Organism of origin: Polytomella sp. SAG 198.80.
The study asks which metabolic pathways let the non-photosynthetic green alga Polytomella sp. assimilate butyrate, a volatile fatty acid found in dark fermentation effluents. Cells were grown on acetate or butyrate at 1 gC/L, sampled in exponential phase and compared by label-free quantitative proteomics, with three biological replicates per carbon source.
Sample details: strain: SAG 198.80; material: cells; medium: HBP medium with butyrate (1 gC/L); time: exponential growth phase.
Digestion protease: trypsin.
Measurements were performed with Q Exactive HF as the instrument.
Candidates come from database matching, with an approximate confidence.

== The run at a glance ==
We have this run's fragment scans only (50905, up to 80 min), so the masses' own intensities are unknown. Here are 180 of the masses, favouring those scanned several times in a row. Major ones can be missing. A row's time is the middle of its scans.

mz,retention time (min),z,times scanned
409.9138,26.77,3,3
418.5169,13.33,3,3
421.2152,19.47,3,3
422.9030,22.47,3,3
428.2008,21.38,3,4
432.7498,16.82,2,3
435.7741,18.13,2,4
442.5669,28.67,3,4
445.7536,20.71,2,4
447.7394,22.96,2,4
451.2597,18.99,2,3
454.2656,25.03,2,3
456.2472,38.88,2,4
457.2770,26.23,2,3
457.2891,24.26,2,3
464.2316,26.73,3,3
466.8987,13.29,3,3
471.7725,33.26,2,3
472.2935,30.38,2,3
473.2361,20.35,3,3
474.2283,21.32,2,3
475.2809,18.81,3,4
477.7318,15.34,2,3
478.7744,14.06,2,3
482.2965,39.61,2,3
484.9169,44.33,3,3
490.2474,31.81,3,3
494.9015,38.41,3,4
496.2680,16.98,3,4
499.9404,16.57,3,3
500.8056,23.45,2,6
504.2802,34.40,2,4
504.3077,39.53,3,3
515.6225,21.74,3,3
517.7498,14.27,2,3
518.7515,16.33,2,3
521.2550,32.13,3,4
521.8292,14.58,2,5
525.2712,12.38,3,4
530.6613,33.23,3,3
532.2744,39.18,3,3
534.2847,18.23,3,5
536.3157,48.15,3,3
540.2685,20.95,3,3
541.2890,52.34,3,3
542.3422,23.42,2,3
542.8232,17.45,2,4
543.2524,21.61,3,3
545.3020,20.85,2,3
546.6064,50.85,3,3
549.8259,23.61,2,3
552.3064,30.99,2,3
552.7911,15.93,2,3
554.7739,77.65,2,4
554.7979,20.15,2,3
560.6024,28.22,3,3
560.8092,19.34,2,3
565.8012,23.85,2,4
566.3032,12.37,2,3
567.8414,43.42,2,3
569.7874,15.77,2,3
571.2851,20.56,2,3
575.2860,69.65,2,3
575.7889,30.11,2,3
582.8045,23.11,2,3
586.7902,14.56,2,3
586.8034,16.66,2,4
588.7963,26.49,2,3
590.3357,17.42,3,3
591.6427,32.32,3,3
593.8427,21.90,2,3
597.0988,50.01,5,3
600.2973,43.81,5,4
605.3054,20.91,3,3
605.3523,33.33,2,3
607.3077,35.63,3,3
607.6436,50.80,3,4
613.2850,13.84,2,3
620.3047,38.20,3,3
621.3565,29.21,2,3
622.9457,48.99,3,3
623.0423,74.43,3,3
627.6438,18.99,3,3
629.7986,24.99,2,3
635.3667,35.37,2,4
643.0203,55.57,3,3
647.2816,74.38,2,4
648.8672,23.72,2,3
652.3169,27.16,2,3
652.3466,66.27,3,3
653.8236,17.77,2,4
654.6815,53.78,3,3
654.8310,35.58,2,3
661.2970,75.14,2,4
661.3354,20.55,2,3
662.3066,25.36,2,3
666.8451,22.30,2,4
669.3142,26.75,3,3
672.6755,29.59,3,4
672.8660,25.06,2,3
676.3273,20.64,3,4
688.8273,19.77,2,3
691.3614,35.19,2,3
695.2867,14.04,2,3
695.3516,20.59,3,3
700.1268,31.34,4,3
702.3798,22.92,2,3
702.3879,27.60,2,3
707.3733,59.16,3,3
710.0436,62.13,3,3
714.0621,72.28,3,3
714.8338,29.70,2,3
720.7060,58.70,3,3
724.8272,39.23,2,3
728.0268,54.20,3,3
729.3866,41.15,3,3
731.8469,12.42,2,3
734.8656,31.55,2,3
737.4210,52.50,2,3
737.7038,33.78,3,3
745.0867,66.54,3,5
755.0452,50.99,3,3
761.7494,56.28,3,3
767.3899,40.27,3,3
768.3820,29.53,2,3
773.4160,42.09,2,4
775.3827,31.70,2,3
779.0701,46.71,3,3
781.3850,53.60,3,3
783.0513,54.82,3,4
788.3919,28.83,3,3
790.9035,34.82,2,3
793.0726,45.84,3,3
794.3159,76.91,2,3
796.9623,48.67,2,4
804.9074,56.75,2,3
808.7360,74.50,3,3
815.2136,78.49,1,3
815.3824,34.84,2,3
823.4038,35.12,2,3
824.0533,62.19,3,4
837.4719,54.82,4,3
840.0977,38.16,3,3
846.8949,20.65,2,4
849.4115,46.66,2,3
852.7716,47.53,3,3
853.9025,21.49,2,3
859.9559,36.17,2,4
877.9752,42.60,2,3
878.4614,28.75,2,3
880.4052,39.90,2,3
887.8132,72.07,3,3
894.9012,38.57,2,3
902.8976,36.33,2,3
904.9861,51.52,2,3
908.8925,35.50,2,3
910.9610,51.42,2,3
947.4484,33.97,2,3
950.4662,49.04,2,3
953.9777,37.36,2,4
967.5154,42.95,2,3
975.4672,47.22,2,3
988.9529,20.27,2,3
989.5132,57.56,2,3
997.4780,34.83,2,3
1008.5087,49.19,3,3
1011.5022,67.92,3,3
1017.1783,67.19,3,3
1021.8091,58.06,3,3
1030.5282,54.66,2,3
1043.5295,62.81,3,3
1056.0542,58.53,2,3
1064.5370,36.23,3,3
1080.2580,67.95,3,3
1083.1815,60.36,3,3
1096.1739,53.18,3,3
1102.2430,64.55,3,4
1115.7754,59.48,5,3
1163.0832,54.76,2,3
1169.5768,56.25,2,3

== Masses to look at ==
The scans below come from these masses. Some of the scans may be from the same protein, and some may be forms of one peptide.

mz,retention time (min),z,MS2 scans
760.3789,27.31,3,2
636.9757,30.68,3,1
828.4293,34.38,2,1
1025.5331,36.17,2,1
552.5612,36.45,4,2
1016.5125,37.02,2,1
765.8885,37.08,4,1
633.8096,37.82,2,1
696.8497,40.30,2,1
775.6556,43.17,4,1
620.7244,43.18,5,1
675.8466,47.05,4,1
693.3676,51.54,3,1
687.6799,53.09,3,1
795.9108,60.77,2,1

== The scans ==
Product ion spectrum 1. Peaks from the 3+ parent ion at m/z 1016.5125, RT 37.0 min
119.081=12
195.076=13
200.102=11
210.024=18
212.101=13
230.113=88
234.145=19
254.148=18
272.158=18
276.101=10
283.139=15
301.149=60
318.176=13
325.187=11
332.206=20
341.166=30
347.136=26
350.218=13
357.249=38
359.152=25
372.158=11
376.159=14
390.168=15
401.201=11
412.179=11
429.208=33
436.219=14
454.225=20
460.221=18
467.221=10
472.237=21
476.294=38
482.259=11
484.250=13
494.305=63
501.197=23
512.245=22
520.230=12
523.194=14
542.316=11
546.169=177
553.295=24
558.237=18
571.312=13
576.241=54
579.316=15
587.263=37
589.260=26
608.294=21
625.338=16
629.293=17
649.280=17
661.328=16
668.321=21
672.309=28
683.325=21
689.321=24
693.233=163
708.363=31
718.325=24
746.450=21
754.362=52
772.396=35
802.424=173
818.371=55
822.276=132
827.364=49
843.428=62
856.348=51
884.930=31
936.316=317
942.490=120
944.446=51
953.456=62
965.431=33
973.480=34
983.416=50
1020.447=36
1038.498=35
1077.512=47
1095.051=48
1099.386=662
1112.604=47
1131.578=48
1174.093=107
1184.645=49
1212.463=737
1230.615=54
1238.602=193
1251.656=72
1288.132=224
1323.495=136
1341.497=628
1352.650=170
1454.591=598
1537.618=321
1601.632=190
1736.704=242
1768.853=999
Suggested sequence: IGTAEVESALVAHPQC(+57.02)AEAAVVAYDHPIK at M+1
Assignment confidence: very strong, 99%
Other contenders: none
Explained peaks:
ion	m/z
internal-GTA-H2O	212.101
internal-GTA	230.113
b3-H2O+	254.148
b3+	272.158
b4-H2O+	325.187
y3+	357.249
internal-GTAE	359.152
internal-TAEV	401.201
b5-H2O+	454.225
b5+	472.237
y4-H2O+	476.294
y4+	494.305
b6-H2O+	553.295
b6+	571.312
y6+	772.396
y7+	843.428
y16++	884.930
y8+	942.490
y17-H2O++	944.446
y17++	953.456
y19++	1038.498
y20++	1095.051
y10+	1112.604
y22++	1174.093
y23++	1238.602
y24++	1288.132
y25++	1352.650
y16+	1768.853

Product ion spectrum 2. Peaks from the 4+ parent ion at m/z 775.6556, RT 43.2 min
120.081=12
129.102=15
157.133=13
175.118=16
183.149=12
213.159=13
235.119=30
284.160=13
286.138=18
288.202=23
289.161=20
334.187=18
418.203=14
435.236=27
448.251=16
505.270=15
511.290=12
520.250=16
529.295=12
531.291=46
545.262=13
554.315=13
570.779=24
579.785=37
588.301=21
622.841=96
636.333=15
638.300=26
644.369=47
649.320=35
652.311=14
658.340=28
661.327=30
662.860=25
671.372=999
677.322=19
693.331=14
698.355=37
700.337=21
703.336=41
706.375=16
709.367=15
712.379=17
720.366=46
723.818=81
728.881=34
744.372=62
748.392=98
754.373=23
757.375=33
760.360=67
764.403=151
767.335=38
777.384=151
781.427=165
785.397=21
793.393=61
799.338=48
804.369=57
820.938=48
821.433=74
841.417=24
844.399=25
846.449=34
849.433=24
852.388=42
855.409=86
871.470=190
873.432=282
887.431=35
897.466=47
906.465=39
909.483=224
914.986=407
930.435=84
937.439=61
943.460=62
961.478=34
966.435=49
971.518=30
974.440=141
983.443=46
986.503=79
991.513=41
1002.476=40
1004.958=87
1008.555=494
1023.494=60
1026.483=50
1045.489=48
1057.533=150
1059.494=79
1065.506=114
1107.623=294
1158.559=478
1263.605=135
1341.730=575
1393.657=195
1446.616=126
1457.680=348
Suggested sequence: IASKEESQLGDISTLADPHVVQHLIENR
Assignment confidence: very strong, 99%
Other contenders: none
Explained peaks:
ion	m/z
a2+	157.133
y1+	175.118
internal-PH	235.119
internal-LGD	286.138
y2+	289.161
internal-PHV	334.187
y3+	418.203
b5-H2O+	511.290
b5+	529.295
y4+	531.291
y9++	554.315
b11-H2O++	570.779
b11++	579.785
y10++	622.841
b12++	636.333
y5+	644.369
b6+	658.340
y11-NH3++	662.860
y11++	671.372
y12-NH3++	720.366
y12++	728.881
y13++	764.403
y6+	781.427
y14++	820.938
y14++ M+1	821.433
b8-H2O+	855.409
y15++	871.470
b8+	873.432
y16-NH3++	906.465
y7+	909.483
y16++	914.986
y17++	971.518
b9+	986.503
y8-NH3+	991.513
y8+	1008.555
y19++	1057.533
y9+	1107.623
b11+	1158.559
y11+	1341.730

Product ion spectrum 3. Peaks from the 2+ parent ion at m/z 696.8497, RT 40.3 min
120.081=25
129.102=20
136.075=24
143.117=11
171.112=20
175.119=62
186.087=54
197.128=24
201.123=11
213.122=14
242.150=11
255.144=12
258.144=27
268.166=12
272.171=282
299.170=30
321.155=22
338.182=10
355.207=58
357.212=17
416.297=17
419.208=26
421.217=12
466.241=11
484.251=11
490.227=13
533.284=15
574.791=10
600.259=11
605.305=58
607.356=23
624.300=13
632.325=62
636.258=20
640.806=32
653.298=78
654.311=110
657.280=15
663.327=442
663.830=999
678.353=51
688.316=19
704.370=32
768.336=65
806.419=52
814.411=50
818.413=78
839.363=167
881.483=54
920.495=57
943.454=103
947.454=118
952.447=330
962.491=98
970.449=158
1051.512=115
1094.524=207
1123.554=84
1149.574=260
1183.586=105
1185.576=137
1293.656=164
Suggested sequence: GQLFENVFADPR
Assignment confidence: very strong, 99%
Other contenders: none
Explained peaks:
ion	m/z
imm(F)	120.081
y1+	175.119
b2+	186.087
y2-NH3+	255.144
y2+	272.171
b3+	299.170
y5+	605.305
y6+	704.370
y7+	818.413
y8+	947.454
y9+	1094.524

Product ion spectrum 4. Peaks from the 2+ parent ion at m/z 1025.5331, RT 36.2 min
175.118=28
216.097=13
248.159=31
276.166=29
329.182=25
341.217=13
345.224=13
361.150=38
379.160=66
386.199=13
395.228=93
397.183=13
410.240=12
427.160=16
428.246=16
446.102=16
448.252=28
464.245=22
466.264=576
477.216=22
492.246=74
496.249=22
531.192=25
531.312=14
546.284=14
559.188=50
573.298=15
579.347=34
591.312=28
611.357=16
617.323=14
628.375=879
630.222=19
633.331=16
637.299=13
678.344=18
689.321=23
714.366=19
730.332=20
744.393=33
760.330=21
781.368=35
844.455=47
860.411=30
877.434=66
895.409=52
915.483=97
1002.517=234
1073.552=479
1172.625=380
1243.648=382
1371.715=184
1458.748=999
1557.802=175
Suggested sequence: YSQLVSQAVASATDPSVVAR at M+1
Assignment confidence: very strong, 99%
Other contenders: none
Explained peaks:
ion	m/z
y1+	175.118
internal-SQ	216.097
internal-SQL	329.182
internal-QLV	341.217
y3+	345.224
b3-H2O+	361.150
b3+	379.160
internal-VSQA	386.199
internal-SQLV	428.246
a4+	464.245
b4+	492.246
b5-H2O+	573.298
b5+	591.312
y6-NH3+	611.357
y6+	628.375
b6+	678.344
y8+	844.455
b8-NH3+	860.411
b8+	877.434
y9+	915.483
y10+	1002.517
y11+	1073.552
y12+	1172.625
y13+	1243.648
y14+	1371.715
y15+	1458.748
y16+	1557.802

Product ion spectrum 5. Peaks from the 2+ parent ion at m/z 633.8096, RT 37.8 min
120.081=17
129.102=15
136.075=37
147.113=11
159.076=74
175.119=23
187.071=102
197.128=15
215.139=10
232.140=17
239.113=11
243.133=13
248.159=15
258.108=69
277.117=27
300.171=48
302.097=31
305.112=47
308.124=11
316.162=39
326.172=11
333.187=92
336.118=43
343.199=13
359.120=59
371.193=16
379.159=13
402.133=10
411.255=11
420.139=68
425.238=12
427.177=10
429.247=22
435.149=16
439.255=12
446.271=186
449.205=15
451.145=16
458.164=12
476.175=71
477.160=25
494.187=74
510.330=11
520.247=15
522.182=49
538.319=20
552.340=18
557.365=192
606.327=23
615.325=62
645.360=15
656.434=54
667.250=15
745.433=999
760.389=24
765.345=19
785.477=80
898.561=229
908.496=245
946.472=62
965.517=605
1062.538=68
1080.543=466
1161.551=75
Suggested sequence: DADGYIWITGR
Assignment confidence: very strong, 99%
Other contenders: none
Explained peaks:
ion	m/z
imm(Y)	136.075
a2+	159.076
y1+	175.119
b2+	187.071
internal-IT-H2O	197.128
internal-IT	215.139
y2+	232.140
internal-IW	300.171
b3+	302.097
y3-NH3+	316.162
y3+	333.187
internal-DGY	336.118
b4+	359.120
y4-NH3+	429.247
y4+	446.271
internal-DGYI	449.205
a5+	494.187
b5+	522.182
y5-NH3+	615.325
y6+	745.433
y7+	908.496
y8+	965.517
y9-H2O+	1062.538
y9+	1080.543

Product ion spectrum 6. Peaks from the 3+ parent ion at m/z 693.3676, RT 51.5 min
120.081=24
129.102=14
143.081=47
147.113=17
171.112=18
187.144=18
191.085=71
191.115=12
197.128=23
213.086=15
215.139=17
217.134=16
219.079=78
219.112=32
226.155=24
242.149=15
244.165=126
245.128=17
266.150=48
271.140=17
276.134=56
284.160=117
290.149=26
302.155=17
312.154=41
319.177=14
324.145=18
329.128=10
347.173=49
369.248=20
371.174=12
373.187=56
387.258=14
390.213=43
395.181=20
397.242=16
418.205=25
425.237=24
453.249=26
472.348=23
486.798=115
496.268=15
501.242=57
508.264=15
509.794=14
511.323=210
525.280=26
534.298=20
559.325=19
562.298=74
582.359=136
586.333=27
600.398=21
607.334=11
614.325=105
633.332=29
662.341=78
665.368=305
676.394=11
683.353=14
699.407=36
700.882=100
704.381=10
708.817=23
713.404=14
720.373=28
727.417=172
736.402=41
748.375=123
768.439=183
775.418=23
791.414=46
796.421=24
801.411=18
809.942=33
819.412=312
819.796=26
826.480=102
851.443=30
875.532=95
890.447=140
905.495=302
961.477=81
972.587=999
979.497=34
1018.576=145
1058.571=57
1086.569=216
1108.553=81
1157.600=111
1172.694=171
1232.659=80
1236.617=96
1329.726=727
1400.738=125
Suggested sequence: SMIGAFAAPDVIHWAPGLPK
Assignment confidence: very strong, 99%
Other contenders: none
Explained peaks:
ion	m/z
imm(F)	120.081
y1-H2O+	129.102
y1+	147.113
a2+	191.085
b2+	219.079
y2-H2O+	226.155
internal-IGA	242.149
y2+	244.165
internal-GAF	276.134
internal-AFA	290.149
internal-PDV	312.154
internal-GAFA	347.173
b4-H2O+	371.174
internal-MIGA	373.187
internal-HWA	395.181
y4-NH3+	397.242
internal-PDVI	425.237
y8++	453.249
internal-IHWA	508.264
y9++	509.794
y5+	511.323
y10++	559.325
internal-PDVIH	562.298
y6+	582.359
y12++	665.368
y13++	700.882
y14++	736.402
internal-PDVIHW	748.375
y7+	768.439
y15++	809.942
y8+	905.495
y9+	1018.576
y12+	1329.726
Further peaks fit a co-eluting peptide: LTSLPFQQLLVK (2+, m/z 693.92): b2+ 215.139, y4+ 472.348, y7+ 875.532, y8+ 972.587, y10+ 1172.694

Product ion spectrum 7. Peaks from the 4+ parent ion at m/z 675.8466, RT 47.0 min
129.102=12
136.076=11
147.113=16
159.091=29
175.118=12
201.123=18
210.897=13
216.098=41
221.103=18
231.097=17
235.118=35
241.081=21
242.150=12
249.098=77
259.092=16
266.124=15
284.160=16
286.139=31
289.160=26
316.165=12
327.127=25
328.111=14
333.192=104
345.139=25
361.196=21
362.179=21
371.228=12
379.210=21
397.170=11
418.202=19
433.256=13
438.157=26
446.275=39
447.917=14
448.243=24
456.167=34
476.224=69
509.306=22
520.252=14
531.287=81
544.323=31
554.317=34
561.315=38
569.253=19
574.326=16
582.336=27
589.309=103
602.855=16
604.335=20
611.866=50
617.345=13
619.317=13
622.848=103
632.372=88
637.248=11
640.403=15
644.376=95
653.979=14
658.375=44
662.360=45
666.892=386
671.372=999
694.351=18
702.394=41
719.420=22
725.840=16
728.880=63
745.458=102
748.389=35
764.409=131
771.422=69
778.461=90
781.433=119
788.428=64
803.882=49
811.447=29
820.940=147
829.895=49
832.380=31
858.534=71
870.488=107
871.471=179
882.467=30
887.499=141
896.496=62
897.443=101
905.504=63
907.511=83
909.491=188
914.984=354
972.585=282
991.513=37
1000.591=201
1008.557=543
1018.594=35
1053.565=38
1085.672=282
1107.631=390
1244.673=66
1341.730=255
Compared with scan 2, this peptide measures about 399.24 Da lighter. Recurring here: scan 2's y10++, y11+, y11++, y12++, y13++, y14++, y15++ and y16++.
Suggested sequence: EESQLGDISTLADPHVVQHLIENR
Assignment confidence: very strong, 99%
Other contenders: none
Explained peaks:
ion	m/z
y1+	175.118
internal-IS	201.123
internal-SQ	216.098
a2+	231.097
internal-PH	235.118
b2-H2O+	241.081
internal-QL	242.150
b2+	259.092
internal-LGD	286.139
y2+	289.160
internal-ESQ-H2O	327.127
b3-H2O+	328.111
internal-ESQ	345.139
y3+	418.202
internal-PHVV	433.256
y11+++	447.917
b4-H2O+	456.167
y4+	531.287
y9++	554.317
internal-PHVVQ	561.315
b5-H2O+	569.253
y10++	622.848
y5+	644.376
y11-H2O++	662.360
y11++	671.372
y12++	728.880
y13++	764.409
y6+	781.433
y14++	820.940
y15++	871.471
y7+	909.491
y16++	914.984
y8-NH3+	991.513
y8+	1008.557
y9+	1107.631
y10+	1244.673
y11+	1341.730
Further peaks fit a co-eluting peptide: QHLNLLSVIWK (2+, m/z 675.90): y1+ 147.113, b2+ 266.124, y2+ 333.192, b3+ 379.210, y3+ 446.275, y5+ 632.372, b6+ 719.420, y6+ 745.458, y8+ 972.585, y9+ 1085.672

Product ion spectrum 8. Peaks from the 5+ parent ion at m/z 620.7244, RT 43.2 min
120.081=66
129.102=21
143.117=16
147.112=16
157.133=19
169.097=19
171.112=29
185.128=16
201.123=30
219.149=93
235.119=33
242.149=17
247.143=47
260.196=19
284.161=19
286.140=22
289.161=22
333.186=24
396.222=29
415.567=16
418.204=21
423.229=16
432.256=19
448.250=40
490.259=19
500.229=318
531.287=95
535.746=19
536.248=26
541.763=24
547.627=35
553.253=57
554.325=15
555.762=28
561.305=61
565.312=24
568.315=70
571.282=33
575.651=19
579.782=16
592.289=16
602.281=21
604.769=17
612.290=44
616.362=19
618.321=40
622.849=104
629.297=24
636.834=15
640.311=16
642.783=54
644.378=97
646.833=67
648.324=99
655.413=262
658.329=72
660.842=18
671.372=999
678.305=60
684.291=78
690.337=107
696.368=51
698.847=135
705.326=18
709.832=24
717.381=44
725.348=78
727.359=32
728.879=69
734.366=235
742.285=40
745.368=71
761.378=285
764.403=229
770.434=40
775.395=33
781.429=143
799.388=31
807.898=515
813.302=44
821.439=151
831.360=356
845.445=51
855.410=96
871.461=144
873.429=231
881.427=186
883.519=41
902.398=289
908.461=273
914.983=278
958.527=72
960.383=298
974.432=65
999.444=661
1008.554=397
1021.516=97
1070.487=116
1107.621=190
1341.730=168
Same neutral mass as scan 2, at another charge and at about the same time. Shared peaks include scan 2's y9++, y10++, y11+, y11++, y12++, y13++, y15++ and y16++.
Suggested sequence: IASKEESQLGDISTLADPHVVQHLIENR
Assignment confidence: very strong, 99%
Other contenders: none
Explained peaks:
ion	m/z
a2+	157.133
b2+	185.128
internal-LGD	286.140
y2+	289.161
y10+++	415.567
y3+	418.204
y4+	531.287
y14+++	547.627
y9++	554.325
b11++	579.782
y10++	622.849
y5+	644.378
b6+	658.329
y11++	671.372
a7+	717.381
b7-H2O+	727.359
y12++	728.879
b7+	745.368
y13++	764.403
y6+	781.429
b8-H2O+	855.410
y15++	871.461
b8+	873.429
y16++	914.983
y8+	1008.554
y9+	1107.621
y11+	1341.730
Further peaks fit a co-eluting peptide: GIAPAFMC(+57.02)AFR (2+, m/z 620.80): b2+ 171.112, b3+ 242.149, y4+ 553.253, y5+ 684.291, y6+ 831.360, y7+ 902.398, y9+ 1070.487

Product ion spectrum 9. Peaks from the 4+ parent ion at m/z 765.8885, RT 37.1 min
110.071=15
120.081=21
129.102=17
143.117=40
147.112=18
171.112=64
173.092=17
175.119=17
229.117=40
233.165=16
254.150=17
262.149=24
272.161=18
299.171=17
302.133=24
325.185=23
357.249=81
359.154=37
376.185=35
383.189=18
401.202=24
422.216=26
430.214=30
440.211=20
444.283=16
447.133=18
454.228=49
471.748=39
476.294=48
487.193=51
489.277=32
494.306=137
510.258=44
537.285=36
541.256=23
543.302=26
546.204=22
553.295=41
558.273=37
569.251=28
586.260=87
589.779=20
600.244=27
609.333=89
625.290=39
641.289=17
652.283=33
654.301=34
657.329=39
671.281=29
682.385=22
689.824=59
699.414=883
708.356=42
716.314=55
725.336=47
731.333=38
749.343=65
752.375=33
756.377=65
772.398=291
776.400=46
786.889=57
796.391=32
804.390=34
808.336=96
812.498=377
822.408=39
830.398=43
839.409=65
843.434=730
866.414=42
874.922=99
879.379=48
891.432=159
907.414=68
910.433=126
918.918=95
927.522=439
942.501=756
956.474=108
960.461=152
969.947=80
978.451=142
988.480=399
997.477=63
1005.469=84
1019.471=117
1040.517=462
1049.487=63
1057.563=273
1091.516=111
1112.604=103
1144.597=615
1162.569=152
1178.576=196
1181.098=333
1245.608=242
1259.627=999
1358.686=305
Suggested sequence: IGTAEVESALVAHPQC(+71.04)AEAAVVAYDHPIK
Assignment confidence: weak, 60%
Other contenders: none
Explained peaks:
ion	m/z
imm(H)	110.071
y1-H2O+	129.102
a2+	143.117
y1+	147.112
b2+	171.112
b3-H2O+	254.150
b3+	272.161
internal-TAE	302.133
b4-H2O+	325.185
y3+	357.249
internal-GTAE	359.154
internal-TAEV	401.202
y7++	422.216
b5-H2O+	454.228
y8++	471.748
y4-H2O+	476.294
internal-AYDH	487.193
y4+	494.306
b6-H2O+	553.295
internal-PQC(+71.04)AE	600.244
y5+	609.333
internal-PQC(+71.04)AEA	671.281
y6+	772.398
b16-H2O++	830.398
b16++	839.409
y7+	843.434
b17-NH3++	866.414
b17++	874.922
y8+	942.501
y17++	960.461
y10+	1112.604
y22++	1181.098
y23++	1245.608

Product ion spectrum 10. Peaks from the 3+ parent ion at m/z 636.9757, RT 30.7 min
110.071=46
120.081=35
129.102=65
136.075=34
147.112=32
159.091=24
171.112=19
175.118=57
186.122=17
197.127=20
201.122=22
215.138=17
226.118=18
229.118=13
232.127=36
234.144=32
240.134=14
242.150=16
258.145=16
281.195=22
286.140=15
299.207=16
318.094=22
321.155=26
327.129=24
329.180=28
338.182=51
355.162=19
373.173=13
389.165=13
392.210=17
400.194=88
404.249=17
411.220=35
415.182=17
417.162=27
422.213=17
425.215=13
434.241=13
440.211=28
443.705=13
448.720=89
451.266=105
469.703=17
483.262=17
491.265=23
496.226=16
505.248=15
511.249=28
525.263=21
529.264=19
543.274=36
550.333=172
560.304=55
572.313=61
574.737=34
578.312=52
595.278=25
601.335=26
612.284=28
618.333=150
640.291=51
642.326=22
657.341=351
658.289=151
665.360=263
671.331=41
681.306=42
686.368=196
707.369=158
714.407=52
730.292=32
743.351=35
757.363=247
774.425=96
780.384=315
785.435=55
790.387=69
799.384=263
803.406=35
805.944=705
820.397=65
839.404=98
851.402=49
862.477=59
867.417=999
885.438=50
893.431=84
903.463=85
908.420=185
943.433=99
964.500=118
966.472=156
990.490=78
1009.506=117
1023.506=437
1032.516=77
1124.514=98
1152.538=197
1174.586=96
Suggested sequence: DKEGLDVEGVSDDVIYR
Assignment confidence: very strong, 99%
Other contenders: none
Explained peaks:
ion	m/z
imm(Y)	136.075
internal-GL	171.112
y1+	175.118
internal-LD-CO	201.122
b2-H2O+	226.118
internal-LD	229.118
internal-KE-H2O	240.134
internal-KE	258.145
internal-GLD	286.140
internal-SDD	318.094
y2-NH3+	321.155
y2+	338.182
b3-H2O+	355.162
b3+	373.173
internal-EGLD	415.182
internal-VSDD	417.162
y3-NH3+	434.241
b8++	443.705
y3+	451.266
b5-H2O+	525.263
b5+	543.274
y4+	550.333
b6-H2O+	640.291
y5+	665.360
b7+	757.363
y6+	780.384
y7+	867.417
b9+	943.433
y9+	1023.506
y10+	1152.538

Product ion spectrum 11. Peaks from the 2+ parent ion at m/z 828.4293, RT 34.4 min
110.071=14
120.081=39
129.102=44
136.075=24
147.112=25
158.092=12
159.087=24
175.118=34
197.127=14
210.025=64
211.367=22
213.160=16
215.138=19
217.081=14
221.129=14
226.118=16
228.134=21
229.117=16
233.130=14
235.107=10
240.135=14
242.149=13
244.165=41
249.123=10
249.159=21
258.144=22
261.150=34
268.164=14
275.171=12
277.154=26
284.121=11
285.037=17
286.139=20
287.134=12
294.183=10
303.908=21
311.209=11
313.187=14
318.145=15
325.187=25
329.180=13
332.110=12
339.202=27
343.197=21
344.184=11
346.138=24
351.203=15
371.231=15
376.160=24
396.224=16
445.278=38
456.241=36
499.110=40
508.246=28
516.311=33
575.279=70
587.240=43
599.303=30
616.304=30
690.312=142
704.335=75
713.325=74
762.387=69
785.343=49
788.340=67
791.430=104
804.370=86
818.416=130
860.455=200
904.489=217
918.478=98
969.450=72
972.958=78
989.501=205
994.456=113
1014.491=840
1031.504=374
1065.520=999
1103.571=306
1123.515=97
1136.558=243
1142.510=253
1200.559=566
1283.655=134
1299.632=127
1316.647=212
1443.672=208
Suggested sequence: VLGSVGEPINPEAW(+31.99)R
Assignment confidence: strong, 90%
Other contenders: none
Explained peaks:
ion	m/z
y1-NH3+	158.092
y1+	175.118
b2+	213.160
internal-LGS-H2O	240.135
internal-LGS	258.144
internal-GEP	284.121
internal-VGE	286.139
internal-PIN	325.187
b4-H2O+	339.202
y2-NH3+	376.160
y5+	690.312
y6+	804.370
y8+	1014.491
y10+	1200.559
y11+	1299.632
y13+	1443.672

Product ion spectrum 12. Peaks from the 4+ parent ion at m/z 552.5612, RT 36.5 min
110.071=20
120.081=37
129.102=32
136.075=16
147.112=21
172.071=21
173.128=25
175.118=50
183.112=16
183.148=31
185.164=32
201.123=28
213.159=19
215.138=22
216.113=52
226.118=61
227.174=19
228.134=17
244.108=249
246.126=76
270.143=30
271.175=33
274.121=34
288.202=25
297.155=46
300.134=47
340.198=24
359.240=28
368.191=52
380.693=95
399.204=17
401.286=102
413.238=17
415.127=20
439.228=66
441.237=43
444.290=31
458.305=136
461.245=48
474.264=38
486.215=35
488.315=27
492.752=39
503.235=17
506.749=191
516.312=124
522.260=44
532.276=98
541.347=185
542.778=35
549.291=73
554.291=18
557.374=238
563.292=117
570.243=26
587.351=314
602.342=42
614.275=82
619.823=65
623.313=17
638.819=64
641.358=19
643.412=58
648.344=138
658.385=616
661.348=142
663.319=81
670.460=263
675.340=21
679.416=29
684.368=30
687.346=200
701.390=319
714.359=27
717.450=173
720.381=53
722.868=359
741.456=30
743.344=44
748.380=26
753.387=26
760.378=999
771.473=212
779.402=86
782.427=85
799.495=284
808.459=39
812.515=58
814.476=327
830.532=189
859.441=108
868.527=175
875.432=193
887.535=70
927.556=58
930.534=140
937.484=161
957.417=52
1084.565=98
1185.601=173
Suggested sequence: PGAAAATPTHHLLTPLAADLLR
Assignment confidence: very strong, 99%
Other contenders: none
Explained peaks:
ion	m/z
imm(H)	110.071
y1+	175.118
b3+	226.118
internal-ATP	270.143
y2-NH3+	271.175
y2+	288.202
b4+	297.155
a5+	340.198
b5+	368.191
y3+	401.286
internal-ADLL	413.238
b6+	439.228
b11++	506.749
y4+	516.312
b7-H2O+	522.260
b12-H2O++	554.291
b12++	563.292
y5+	587.351
y6-NH3+	641.358
y6+	658.385
b14-H2O++	661.348
y7+	771.473
y8+	868.527
b10+	875.432

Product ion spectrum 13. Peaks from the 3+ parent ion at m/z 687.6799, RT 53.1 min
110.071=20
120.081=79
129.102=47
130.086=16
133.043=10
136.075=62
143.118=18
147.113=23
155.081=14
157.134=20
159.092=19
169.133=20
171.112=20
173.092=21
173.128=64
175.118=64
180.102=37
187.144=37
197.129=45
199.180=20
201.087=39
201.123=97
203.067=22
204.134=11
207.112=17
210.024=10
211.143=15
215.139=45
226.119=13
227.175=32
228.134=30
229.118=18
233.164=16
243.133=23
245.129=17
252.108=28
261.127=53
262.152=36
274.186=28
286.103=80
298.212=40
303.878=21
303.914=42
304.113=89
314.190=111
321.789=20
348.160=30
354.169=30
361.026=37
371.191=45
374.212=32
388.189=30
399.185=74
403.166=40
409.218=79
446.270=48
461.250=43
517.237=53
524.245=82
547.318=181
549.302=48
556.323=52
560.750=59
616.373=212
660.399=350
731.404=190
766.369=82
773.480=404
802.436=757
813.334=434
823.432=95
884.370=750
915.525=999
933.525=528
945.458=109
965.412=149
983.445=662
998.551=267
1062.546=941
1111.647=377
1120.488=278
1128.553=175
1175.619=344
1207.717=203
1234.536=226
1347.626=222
Suggested sequence: SDTILAILNHVASSDDYAR
Assignment confidence: very strong, 99%
Other contenders: none
Explained peaks:
ion	m/z
imm(H)	110.071
imm(Y)	136.075
y1+	175.118
b2+	203.067
b3-H2O+	286.103
internal-ILA	298.212
b3+	304.113
b4-H2O+	399.185
y3+	409.218
y4+	524.245
y10++	560.750
y14++	766.369
y7+	813.334
y8+	884.370
y9+	983.445
y10+	1120.488
y11+	1234.536
y12+	1347.626
Further peaks fit a co-eluting peptide: TVLM(+15.99)LADQLLSR (2+, m/z 688.38): b2+ 201.123, y2+ 262.152, y5+ 616.373, y6+ 731.404, y7+ 802.436, y8+ 915.525

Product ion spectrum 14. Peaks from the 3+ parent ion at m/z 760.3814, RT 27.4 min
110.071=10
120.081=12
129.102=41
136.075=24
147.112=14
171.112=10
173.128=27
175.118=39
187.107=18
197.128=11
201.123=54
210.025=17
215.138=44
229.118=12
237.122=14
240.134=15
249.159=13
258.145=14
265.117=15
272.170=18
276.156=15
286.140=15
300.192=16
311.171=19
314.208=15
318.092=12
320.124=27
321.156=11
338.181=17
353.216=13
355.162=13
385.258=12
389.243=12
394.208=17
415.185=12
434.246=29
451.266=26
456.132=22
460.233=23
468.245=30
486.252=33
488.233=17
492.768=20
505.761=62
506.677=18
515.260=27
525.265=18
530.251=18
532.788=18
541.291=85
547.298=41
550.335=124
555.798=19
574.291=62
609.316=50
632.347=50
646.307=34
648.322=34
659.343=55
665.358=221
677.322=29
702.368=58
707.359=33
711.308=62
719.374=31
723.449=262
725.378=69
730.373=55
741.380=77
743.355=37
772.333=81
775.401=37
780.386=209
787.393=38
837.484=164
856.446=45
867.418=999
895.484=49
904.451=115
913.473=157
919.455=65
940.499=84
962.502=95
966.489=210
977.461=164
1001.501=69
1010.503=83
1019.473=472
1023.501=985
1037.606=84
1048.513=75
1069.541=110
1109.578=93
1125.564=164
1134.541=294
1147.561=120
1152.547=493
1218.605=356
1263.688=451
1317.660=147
Relative to scan 10, the neutral mass is about 370.22 Da heavier. Recurring here: that scan's y2+, y3+, y4+, y5+, y6+, y7+, y9+ and y10+.
Suggested sequence: ELKDKEGLDVEGVSDDVIYR
Assignment confidence: very strong, 98%
Other contenders: none
Explained peaks:
ion	m/z
imm(Y)	136.075
internal-GL	171.112
y1+	175.118
internal-VS	187.107
internal-LD-CO	201.123
a2+	215.138
internal-LD	229.118
internal-KE-H2O	240.134
internal-KE	258.145
internal-GLD	286.140
internal-SDD	318.092
y2-NH3+	321.156
y2+	338.181
b3-H2O+	353.216
y3-NH3+	434.246
y3+	451.266
b4-H2O+	468.245
b4+	486.252
b9-H2O++	505.761
y4+	550.335
y5-NH3+	648.322
y5+	665.358
b6-H2O+	725.378
b14-H2O++	741.380
y6+	780.386
y7+	867.418
b8-H2O+	895.484
y8+	966.489
b9-H2O+	1010.503
y9+	1023.501
b10-H2O+	1109.578
y10-H2O+	1134.541
y10+	1152.547

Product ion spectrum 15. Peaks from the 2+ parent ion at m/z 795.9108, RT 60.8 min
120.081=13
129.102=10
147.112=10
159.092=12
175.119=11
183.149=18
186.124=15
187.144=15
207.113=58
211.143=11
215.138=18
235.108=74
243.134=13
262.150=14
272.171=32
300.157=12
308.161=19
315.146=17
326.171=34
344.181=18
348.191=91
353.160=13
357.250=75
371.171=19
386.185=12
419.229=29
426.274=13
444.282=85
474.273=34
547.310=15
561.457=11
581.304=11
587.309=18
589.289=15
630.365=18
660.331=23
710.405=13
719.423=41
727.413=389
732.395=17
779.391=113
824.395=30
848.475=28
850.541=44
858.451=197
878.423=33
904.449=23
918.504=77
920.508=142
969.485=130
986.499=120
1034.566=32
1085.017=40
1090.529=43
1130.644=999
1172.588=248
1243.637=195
Suggested sequence: SFLAWQMPWSPLK
Assignment confidence: very strong, 99%
Other contenders: none
Explained peaks:
ion	m/z
imm(F)	120.081
y1-H2O+	129.102
y1+	147.112
imm(W)	159.092
internal-PL-CO	183.149
a2+	207.113
internal-PL	211.143
b2+	235.108
internal-WQ	315.146
b3+	348.191
internal-PWS-H2O	353.160
y3+	357.250
internal-PWS	371.171
internal-AWQ	386.185
b4+	419.229
y4-H2O+	426.274
y4+	444.282
internal-PWSPL	581.304
y5+	630.365
y6+	727.413
y7+	858.451
y8-NH3+	969.485
y9+	1172.588
y10+	1243.637

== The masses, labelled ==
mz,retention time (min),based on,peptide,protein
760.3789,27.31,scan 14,ELKDKEGLDVEGVSDDVIYR,Phenylalanine--tRNA ligase beta subunit B1 domain-containing protein (A0A7S0UUR9)
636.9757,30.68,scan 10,DKEGLDVEGVSDDVIYR,Phenylalanine--tRNA ligase beta subunit B1 domain-containing protein (A0A7S0UUR9)
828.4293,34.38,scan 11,VLGSVGEPINPEAW(+31.99)R,acetate--CoA ligase (A0A7S0UP38)
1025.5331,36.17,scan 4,YSQLVSQAVASATDPSVVAR at M+1,Exportin-1 C-terminal domain-containing protein (A0A7S0UXQ6)
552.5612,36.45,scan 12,PGAAAATPTHHLLTPLAADLLR,Exportin-1 C-terminal domain-containing protein (A0A7S0UXQ6)
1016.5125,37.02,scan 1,IGTAEVESALVAHPQC(+57.02)AEAAVVAYDHPIK at M+1,acetate--CoA ligase (A0A7S0UP38)
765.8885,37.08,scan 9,IGTAEVESALVAHPQC(+71.04)AEAAVVAYDHPIK (uncertain),"acetate--CoA ligase (A0A7S0UP38), if the peptide is right"
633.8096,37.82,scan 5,DADGYIWITGR,acetate--CoA ligase (A0A7S0UP38)
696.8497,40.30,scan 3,GQLFENVFADPR,Pyruvate dehydrogenase E1 component subunit alpha (A0A7S0VE74)
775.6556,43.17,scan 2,IASKEESQLGDISTLADPHVVQHLIENR,acetate--CoA ligase (A0A7S0UP38)
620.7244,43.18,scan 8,IASKEESQLGDISTLADPHVVQHLIENR,acetate--CoA ligase (A0A7S0UP38)
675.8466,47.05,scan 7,EESQLGDISTLADPHVVQHLIENR,acetate--CoA ligase (A0A7S0UP38)
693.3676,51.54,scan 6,SMIGAFAAPDVIHWAPGLPK,acetate--CoA ligase (A0A7S0UP38)
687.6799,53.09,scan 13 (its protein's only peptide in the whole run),SDTILAILNHVASSDDYAR,Uncharacterized protein (A0A7S0YRQ0) (rests on one peptide)
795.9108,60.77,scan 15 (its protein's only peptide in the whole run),SFLAWQMPWSPLK,Phosphoribosylformylglycinamidine synthase (A0A7S0YPV6) (rests on one peptide)

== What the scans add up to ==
- Scans 1, 2, 5, 6, 7, 8 and 11: 6 peptides of acetate--CoA ligase (PPAR00522_LOCUS4459, A0A7S0UP38, Polytomella parva). These scans cover residues 28-42, 152-162, 174-202, 232-251 and 265-292 of its 294 residues. Scan 9 may belong here too.
- Scans 4 and 12: 2 peptides of Exportin-1 C-terminal domain-containing protein (PPAR00522_LOCUS10699, A0A7S0UXQ6, Polytomella parva). These scans cover residues 21-42 and 86-105 of its 438 residues.
- Scans 10 and 14: 2 peptides of Phenylalanine--tRNA ligase beta subunit B1 domain-containing protein (PPAR00522_LOCUS6262, A0A7S0UUR9, Polytomella parva). These scans cover residues 83-102 of its 149 residues.